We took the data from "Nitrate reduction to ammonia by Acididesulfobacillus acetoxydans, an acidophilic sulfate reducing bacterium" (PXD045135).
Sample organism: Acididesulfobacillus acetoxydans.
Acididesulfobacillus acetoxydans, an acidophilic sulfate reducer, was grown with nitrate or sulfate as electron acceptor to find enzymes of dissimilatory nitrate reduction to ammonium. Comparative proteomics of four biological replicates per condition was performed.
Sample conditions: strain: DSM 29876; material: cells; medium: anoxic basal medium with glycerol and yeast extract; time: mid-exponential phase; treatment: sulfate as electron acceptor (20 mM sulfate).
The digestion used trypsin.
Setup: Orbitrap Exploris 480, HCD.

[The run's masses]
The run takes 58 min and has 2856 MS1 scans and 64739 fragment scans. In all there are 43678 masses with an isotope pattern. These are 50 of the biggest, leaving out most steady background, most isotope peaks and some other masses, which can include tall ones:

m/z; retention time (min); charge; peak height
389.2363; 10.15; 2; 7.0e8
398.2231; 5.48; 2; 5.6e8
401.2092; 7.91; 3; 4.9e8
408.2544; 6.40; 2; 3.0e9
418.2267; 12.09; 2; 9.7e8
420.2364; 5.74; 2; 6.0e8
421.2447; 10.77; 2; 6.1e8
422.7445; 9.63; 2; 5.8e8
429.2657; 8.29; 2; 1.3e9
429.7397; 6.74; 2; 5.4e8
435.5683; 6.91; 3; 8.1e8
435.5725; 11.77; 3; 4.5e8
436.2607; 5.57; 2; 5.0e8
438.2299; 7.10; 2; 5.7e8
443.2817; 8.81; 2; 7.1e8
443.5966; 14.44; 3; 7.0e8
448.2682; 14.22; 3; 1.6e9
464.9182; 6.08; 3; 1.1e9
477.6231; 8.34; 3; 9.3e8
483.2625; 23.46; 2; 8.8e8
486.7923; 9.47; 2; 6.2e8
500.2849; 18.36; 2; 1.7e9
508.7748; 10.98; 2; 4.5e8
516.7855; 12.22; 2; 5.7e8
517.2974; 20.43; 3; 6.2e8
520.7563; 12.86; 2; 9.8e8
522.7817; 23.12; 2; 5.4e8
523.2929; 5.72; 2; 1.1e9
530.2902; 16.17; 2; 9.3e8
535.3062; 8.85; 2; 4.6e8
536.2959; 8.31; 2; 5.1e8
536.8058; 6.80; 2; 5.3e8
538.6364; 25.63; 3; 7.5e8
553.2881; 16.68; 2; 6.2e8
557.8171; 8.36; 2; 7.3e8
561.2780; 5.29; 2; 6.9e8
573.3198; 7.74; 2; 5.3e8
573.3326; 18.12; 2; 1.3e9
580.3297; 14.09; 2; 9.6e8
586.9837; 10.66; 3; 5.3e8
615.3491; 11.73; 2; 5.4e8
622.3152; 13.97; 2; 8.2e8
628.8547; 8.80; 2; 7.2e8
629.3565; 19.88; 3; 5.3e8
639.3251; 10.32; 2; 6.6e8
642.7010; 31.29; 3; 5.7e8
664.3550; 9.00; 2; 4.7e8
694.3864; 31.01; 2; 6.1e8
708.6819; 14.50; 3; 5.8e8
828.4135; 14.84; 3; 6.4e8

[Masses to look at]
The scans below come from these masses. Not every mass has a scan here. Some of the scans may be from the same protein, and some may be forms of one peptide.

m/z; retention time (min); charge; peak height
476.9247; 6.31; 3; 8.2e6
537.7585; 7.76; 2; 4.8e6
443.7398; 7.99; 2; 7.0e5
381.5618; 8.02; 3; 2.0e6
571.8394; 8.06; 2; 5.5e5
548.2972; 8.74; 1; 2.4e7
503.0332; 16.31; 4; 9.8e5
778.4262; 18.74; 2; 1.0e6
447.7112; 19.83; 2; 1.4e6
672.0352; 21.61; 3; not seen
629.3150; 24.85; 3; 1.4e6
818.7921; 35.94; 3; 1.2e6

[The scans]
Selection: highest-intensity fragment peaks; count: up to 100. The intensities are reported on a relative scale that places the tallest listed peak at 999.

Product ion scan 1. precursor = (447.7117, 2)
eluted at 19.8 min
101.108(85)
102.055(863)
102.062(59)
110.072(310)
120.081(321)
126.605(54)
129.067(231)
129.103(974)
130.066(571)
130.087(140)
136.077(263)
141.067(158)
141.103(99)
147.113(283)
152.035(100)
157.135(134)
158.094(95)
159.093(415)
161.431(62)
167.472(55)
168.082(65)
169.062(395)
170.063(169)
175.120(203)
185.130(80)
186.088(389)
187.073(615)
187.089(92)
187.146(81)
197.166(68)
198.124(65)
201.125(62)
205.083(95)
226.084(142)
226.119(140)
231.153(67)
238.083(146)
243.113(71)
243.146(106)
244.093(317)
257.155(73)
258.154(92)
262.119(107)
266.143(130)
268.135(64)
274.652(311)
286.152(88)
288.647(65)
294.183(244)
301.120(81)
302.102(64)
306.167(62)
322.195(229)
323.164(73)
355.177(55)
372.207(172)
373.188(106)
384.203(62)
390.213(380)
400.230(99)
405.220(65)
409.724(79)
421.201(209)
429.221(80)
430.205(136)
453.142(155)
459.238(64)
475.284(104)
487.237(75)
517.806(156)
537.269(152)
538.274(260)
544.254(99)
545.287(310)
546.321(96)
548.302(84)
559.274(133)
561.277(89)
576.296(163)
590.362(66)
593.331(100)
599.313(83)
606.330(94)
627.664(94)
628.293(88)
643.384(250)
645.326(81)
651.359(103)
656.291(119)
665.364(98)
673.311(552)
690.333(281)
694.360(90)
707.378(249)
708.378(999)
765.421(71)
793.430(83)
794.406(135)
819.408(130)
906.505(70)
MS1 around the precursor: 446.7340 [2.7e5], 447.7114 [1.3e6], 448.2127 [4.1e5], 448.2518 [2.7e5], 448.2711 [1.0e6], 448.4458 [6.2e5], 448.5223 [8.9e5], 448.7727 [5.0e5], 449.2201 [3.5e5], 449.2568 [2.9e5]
Peak assignments:
ion	m/z
y_2	205.083
b_2	243.146
b_3	390.213
b_4	576.296
b_4(2+)	288.647
b_5	690.333
y_2-H2O	187.073
y_3-H2O	301.120
y_3-NH3	302.102
b_2-NH3	226.119
b_3-H2O	372.207
b_3-NH3	373.188
b_4-NH3	559.274
b_5-NH3	673.311
a_1	101.108
a_4	548.302
E immonium	102.055
F immonium	120.081
W immonium	159.093
Best candidate: KNFWNEG
Reliability: more likely than not, 75%
Also possible: nothing close

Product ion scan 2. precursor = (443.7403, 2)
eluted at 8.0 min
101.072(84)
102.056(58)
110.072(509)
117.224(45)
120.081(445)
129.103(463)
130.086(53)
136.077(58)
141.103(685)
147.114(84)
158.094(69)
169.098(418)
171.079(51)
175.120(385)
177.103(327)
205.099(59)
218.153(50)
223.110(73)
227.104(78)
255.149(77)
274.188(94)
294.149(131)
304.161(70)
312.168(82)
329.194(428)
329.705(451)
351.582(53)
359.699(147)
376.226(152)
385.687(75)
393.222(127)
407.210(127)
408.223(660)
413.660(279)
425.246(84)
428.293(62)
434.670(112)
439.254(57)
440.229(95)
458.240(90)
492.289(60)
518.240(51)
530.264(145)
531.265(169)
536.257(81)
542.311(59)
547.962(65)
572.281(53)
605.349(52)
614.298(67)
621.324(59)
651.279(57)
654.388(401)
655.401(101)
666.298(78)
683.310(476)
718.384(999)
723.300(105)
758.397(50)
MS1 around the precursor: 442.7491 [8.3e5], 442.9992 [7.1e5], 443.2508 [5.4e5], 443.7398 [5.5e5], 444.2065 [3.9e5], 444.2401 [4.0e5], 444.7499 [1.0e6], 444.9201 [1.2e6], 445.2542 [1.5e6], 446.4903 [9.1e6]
Peak assignments:
ion	m/z
y_1	147.114
y_2	294.149
y_3	393.222
y_4	492.289
y_5	621.324
y_6	718.384
y_6(2+)	359.699
y_7(2+)	408.223
b_2	169.098
y_1-H2O	129.103
y_1-NH3	130.086
y_4-CH4SO	428.293
y_6-CH4SO	654.388
y_7-CH4SO(2+)	376.226
a_2	141.103
PEVV internal	425.246
PEVVM[Oxidation] internal	572.281
E immonium	102.056
Best candidate: APPEVVM[Oxidation]K
Reliability: almost certain, 99%
Also possible: nothing close

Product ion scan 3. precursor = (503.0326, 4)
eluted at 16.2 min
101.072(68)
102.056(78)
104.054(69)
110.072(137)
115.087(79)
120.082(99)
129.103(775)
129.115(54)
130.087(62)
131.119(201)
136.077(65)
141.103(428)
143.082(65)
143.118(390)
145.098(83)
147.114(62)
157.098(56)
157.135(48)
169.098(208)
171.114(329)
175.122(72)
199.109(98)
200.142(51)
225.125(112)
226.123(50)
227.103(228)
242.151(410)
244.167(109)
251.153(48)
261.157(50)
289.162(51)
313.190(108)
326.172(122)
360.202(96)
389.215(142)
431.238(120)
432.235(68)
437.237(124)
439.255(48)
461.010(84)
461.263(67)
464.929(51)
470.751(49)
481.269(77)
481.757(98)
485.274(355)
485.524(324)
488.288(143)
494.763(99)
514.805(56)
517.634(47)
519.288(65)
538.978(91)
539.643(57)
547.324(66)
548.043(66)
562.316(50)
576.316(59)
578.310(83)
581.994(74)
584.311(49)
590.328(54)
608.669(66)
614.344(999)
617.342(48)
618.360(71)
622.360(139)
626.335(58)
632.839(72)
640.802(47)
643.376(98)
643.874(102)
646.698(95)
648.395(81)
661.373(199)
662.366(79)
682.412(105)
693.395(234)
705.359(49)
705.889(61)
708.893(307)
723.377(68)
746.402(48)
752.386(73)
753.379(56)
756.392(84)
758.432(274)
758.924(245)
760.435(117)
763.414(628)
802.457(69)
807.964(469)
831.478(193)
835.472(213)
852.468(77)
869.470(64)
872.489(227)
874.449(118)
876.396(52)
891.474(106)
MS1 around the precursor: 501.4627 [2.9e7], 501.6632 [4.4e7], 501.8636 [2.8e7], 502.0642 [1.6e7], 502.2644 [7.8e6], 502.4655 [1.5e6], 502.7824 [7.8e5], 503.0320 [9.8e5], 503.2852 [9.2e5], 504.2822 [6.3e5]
Peak assignments:
ion	m/z
y_1	175.122
y_3	289.162
y_4	360.202
y_5	431.238
y_9	872.489
y_10(2+)	514.805
y_12(2+)	643.376
y_13(2+)	708.893
y_14(2+)	758.432
y_15(2+)	807.964
y_15(3+)	538.978
y_16(3+)	581.994
y_17(3+)	614.344
y_17(4+)	461.010
y_18(3+)	646.698
y_18(4+)	485.274
b_2	169.098
b_8	852.468
a_2	141.103
PEV internal	326.172
E immonium	102.056
M immonium	104.054
R immonium	129.115
y_17(4+) 13C	461.263
y_18(4+) 13C	485.524
y_12(2+) 13C	643.874
Best candidate: APPEVVMKEREKLAAAGGR
Reliability: almost certain, 99%
Also possible: nothing close

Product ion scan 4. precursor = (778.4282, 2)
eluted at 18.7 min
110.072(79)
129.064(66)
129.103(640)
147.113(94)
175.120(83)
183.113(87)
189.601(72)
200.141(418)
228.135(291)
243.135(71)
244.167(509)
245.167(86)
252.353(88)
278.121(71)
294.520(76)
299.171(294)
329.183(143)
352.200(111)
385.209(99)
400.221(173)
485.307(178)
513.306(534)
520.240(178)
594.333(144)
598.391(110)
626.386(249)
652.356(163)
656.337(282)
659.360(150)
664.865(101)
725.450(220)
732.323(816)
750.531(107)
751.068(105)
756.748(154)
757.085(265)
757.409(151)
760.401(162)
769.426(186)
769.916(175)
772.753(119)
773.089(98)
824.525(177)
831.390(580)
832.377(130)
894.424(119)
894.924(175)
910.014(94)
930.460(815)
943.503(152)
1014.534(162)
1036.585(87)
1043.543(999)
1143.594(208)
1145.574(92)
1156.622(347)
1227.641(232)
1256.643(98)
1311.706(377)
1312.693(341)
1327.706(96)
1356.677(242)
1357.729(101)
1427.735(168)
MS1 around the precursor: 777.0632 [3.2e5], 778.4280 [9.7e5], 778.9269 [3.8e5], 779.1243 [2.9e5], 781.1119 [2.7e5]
Peak assignments:
ion	m/z
y_1	175.120
y_4	520.240
y_6	732.323
y_7	831.390
y_8	930.460
y_9	1043.543
y_10	1156.622
y_11	1227.641
y_13	1427.735
b_2	200.141
b_3	329.183
b_4	400.221
b_5	513.306
b_6	626.386
b_7	725.450
b_8	824.525
b_2-NH3	183.113
a_5	485.307
a_6	598.391
precursor-H2O(2+)	769.426
precursor-NH3(2+)	769.916
AEAI internal	385.209
Best candidate: KAEAIIVVPDEESR
Reliability: almost certain, 99%
Also possible: nothing close

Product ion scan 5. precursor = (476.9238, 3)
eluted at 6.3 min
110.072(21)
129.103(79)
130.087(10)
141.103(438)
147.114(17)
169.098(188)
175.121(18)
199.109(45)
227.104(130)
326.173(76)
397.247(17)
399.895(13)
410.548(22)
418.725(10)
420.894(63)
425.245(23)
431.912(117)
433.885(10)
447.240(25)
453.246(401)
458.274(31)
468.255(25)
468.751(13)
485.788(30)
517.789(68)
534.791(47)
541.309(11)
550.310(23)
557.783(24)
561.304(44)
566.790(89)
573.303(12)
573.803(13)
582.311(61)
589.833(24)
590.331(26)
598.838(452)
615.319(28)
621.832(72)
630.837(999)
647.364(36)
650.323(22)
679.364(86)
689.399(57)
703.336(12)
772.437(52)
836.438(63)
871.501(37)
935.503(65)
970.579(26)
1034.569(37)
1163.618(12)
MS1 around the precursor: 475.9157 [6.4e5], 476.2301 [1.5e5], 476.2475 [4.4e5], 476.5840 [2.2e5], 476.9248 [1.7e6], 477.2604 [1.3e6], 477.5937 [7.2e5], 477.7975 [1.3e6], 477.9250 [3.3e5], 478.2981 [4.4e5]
Compared with scan 2, this peptide measures about 542.28 Da heavier. Shared peaks include scan 2's b_2 and y_1. Shifted by that mass, divided by the ion's charge: scan 2's y_2 to 836.438 (y_6 here), y_3 to 935.503 (y_7 here), y_4 to 1034.569 (y_8 here), y_5 to 1163.618 (y_9 here), y_6(2+) to 630.837 (y_10(2+) here).
Peak assignments:
ion	m/z
y_1	147.114
y_4	561.304
y_5	689.399
y_6	836.438
y_6(2+)	418.725
y_7	935.503
y_7(2+)	468.255
y_8	1034.569
y_8(2+)	517.789
y_9	1163.618
y_9(2+)	582.311
y_10(2+)	630.837
y_10(3+)	420.894
y_11(2+)	679.364
y_11(3+)	453.246
b_2	169.098
y_1-H2O	129.103
y_1-NH3	130.087
y_6-CH4SO	772.437
y_7-CH4SO	871.501
y_8-CH4SO	970.579
y_8-CH4SO(2+)	485.788
y_9-CH4SO(2+)	550.310
y_9-H2O(2+)	573.303
y_9-NH3(2+)	573.803
y_10-CH4SO(2+)	598.838
y_10-H2O(2+)	621.832
y_11-CH4SO(2+)	647.364
a_2	141.103
PE-CO internal	199.109
PE internal	227.104
PEV internal	326.173
PEVV internal	425.245
Best candidate: APPEVVM[Oxidation]KEREK
Reliability: almost certain, 99%
Also possible: nothing close

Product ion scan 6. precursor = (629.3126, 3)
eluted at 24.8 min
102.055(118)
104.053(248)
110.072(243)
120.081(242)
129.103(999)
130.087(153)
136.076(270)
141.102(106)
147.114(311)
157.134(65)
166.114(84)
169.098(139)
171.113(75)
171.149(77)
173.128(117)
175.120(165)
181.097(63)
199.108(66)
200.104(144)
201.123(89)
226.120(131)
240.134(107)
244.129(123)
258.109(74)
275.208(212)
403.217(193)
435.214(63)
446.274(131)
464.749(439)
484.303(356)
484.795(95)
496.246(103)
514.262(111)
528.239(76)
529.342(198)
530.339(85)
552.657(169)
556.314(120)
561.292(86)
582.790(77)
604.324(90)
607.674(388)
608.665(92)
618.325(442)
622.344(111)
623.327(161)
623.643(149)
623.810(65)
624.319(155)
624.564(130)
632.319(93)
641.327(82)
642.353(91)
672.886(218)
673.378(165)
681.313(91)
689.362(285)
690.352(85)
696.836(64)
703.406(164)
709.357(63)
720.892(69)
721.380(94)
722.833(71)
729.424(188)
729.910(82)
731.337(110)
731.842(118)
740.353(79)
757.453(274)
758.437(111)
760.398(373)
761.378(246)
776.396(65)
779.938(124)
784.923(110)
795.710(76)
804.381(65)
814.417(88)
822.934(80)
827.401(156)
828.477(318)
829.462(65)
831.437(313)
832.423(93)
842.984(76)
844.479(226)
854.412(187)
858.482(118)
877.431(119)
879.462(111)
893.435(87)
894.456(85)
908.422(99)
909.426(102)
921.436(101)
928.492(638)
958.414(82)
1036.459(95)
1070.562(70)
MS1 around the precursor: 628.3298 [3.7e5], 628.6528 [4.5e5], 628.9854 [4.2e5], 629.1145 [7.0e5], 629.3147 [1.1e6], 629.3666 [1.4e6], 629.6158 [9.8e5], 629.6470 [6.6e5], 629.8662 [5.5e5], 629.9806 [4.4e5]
Peak assignments:
ion	m/z
y_1	175.120
y_4	446.274
y_6	618.325
y_7	689.362
y_8	760.398
y_9	831.437
y_10	928.492
y_10(2+)	464.749
b_2	200.104
b_6	528.239
b_7	641.327
b_9	827.401
y_9-NH3	814.417
PAA internal	240.134
AGE internal	258.109
E immonium	102.055
M immonium	104.053
Best candidate: AQAGEALEGMPAAAGDSLAR
Reliability: almost certain, 99%
Also possible: nothing close

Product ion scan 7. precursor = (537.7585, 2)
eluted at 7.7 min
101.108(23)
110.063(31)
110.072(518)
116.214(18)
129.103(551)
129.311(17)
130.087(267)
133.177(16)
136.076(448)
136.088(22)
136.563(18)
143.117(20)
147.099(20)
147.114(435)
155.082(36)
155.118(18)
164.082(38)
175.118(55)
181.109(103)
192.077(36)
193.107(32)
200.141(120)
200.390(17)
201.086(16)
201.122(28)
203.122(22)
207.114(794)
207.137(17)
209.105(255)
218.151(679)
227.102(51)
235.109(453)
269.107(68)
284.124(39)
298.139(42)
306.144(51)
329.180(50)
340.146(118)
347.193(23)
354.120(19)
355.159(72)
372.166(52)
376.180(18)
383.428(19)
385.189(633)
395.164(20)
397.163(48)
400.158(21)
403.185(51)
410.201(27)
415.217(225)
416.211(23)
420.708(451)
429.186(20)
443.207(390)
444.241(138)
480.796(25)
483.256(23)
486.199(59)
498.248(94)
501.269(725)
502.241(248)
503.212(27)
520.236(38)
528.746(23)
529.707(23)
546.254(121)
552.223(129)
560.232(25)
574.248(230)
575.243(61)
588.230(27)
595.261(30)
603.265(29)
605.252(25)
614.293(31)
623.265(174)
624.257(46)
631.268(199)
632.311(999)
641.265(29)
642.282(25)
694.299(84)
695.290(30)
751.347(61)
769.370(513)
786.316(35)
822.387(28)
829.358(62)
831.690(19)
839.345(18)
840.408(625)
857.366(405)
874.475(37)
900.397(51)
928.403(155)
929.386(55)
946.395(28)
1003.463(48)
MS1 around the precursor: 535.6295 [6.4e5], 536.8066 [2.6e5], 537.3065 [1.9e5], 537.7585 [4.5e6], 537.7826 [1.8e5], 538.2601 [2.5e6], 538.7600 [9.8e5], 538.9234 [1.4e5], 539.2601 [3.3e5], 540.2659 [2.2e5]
Peak assignments:
ion	m/z
y_1	147.114
y_2	218.151
y_3	347.193
y_5	501.269
y_6	632.311
y_7	769.370
y_7(2+)	385.189
y_8	840.408
y_8(2+)	420.708
y_9	1003.463
y_9(2+)	502.241
b_2	235.109
b_3	306.144
b_4	443.207
b_5	574.248
b_6	631.268
b_8	857.366
b_8(2+)	429.186
b_9	928.403
y_1-H2O	129.103
y_1-NH3	130.087
y_2-H2O	200.141
y_2-NH3	201.122
y_3-H2O	329.180
y_5-H2O	483.256
y_7-H2O(2+)	376.180
a_2	207.114
a_5	546.254
GP internal	155.082
AH-CO internal	181.109
EA internal	201.086
AH internal	209.105
PE internal	227.102
HM internal	269.107
GPE internal	284.124
AHM internal	340.146
YAH internal	372.166
YAHM internal	503.212
K immonium	101.108
H immonium	110.072
Y immonium	136.076
Best candidate: AYAHMGPEAK
Reliability: almost certain, 99%
Also possible: nothing close

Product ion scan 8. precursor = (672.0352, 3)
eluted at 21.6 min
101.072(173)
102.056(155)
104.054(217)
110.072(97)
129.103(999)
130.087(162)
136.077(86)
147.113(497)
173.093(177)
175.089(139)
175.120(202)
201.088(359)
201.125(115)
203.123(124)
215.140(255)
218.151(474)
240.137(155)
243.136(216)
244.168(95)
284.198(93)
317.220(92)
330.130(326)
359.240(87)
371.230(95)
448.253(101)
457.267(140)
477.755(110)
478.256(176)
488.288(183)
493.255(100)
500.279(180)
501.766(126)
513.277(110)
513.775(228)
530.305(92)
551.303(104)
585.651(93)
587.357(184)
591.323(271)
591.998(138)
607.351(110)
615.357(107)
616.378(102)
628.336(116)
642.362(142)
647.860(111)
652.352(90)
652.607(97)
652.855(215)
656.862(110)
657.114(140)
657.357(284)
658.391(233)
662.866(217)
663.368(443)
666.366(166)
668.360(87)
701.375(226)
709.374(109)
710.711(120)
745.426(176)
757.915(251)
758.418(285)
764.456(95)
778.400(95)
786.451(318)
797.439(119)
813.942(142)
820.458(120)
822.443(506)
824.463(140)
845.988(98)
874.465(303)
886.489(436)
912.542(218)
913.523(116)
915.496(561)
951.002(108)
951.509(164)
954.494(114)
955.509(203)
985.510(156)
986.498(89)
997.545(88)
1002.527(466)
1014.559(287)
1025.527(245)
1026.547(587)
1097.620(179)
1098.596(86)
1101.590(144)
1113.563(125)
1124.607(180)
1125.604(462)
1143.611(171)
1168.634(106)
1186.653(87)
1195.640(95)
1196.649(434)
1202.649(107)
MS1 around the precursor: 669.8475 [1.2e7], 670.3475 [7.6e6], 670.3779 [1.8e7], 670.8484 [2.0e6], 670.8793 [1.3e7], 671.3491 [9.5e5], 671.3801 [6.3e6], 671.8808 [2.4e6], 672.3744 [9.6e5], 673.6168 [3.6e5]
Peak assignments:
ion	m/z
y_1	147.113
y_5	616.378
y_6	745.426
y_7	874.465
y_8	1002.527
y_8(2+)	501.766
y_9	1101.590
y_9(2+)	551.303
y_10	1202.649
y_12(2+)	701.375
y_13(2+)	757.915
y_14(2+)	822.443
y_15(2+)	886.489
y_15(3+)	591.323
y_16(2+)	951.002
b_2	243.136
b_3	371.230
b_4	500.279
y_1-H2O	129.103
y_1-NH3	130.087
y_8-NH3	985.510
y_8-NH3(2+)	493.255
y_11-H2O(2+)	656.862
b_8-H2O(2+)	448.253
a_2	215.140
precursor-NH3(3+)	666.366
EEA internal	330.130
Q immonium	101.072
E immonium	102.056
y_13(2+) 13C	758.418
y_16(2+) 13C	951.509
Best candidate: IEKEIAQTVQEEARLEK
Reliability: almost certain, 99%
Also possible: nothing close

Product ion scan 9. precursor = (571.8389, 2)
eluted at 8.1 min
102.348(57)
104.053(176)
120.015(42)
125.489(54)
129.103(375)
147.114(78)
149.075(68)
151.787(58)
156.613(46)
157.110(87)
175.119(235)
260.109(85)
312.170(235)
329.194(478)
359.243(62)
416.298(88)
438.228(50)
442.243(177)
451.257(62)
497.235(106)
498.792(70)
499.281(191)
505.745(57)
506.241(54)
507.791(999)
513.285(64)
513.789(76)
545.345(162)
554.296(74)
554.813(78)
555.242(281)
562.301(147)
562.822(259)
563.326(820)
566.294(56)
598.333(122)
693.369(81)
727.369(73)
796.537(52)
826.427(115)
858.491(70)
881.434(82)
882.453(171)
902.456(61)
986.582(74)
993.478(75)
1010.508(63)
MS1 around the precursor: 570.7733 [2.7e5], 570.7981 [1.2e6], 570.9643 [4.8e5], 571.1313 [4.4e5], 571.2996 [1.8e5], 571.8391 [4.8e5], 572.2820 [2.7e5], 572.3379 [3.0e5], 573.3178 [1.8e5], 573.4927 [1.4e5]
Peak assignments:
ion	m/z
y_1	147.114
y_3	416.298
y_4	545.345
y_7	858.491
y_8	986.582
b_5	598.333
b_6	727.369
b_7(2+)	442.243
b_8(2+)	498.792
y_1-H2O	129.103
precursor-H2O(2+)	562.822
precursor-NH3(2+)	563.326
Best candidate: RQALEERLK
Reliability: almost certain, 99%
Also possible: nothing close

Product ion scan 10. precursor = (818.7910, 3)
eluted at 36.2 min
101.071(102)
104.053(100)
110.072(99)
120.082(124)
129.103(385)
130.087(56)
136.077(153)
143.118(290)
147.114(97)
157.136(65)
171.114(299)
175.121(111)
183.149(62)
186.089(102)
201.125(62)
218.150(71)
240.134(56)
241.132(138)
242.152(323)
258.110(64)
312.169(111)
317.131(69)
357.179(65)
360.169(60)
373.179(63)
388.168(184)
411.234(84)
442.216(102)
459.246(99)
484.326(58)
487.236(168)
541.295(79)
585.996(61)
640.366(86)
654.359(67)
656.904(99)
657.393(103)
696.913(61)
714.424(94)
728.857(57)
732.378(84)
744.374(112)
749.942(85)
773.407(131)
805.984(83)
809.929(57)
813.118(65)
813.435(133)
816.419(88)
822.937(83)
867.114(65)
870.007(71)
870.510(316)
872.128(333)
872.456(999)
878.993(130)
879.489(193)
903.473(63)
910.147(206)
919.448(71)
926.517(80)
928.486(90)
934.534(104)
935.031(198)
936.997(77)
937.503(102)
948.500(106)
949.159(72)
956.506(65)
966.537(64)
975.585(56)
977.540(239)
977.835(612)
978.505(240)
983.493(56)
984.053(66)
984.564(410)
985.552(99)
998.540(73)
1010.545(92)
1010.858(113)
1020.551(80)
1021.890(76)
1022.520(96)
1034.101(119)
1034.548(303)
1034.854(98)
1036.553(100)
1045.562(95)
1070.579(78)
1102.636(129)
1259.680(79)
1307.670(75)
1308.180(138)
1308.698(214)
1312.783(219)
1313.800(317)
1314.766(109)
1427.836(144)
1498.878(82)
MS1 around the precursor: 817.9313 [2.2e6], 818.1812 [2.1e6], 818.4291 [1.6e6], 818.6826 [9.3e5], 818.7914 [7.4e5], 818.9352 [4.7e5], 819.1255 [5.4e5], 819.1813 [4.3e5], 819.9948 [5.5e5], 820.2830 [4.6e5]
Peak assignments:
ion	m/z
y_1	147.114
y_2	218.150
y_10	1102.636
y_12	1312.783
y_12(2+)	656.904
y_13	1427.836
y_13(2+)	714.424
y_14	1498.878
y_14(2+)	749.942
y_17(2+)	870.510
y_18(2+)	935.031
y_19(2+)	984.564
y_20(2+)	1034.101
b_3	186.089
b_4	317.131
b_5	388.168
b_6	487.236
b_11	956.506
y_1-H2O	129.103
y_1-NH3	130.087
y_2-NH3	201.125
y_18-NH3(2+)	926.517
a_2	101.071
a_6	459.246
precursor-NH3(3+)	813.118
GAL internal	242.152
EGA internal	258.110
VEGA internal	357.179
M immonium	104.053
Best candidate: AGGMAVVEGALAN[Deamidated]PIQSVKLSELAK
Reliability: less likely, 30%
Also possible: AGGMAVVEGALANPIQ[Deamidated]SVKLSELAK (less likely, 15%)
Localization is not certain.

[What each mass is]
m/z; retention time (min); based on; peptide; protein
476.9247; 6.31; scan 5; APPEVVM[Oxidation]KEREK; valS
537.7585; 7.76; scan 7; AYAHMGPEAK; Transcriptional regulator (A0A8S0WNG9)
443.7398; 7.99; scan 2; APPEVVM[Oxidation]K; valS
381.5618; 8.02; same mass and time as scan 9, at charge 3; RQALEERLK; valS
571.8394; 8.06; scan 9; RQALEERLK; valS
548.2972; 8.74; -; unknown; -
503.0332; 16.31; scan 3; APPEVVMKEREKLAAAGGR; valS
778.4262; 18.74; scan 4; KAEAIIVVPDEESR; valS
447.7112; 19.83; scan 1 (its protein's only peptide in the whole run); KNFWNEG (uncertain); Phosphoprotein phosphatase (A0A8S0XV07), if the peptide is right (rests on one peptide)
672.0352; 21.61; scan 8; IEKEIAQTVQEEARLEK; valS
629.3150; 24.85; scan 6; AQAGEALEGMPAAAGDSLAR; valS
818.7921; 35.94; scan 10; AGGMAVVEGALAN[Deamidated]PIQSVKLSELAK (only a guess); Transcriptional regulator (A0A8S0WNG9), if the peptide is right

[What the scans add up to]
- Scans 2, 3, 4, 5, 6, 8 and 9: 7 peptides of Valine--tRNA ligase (valS, A0A8S0XA20). These scans cover residues 677-696, 784-797, 856-872 and 883-910 of its 914 residues.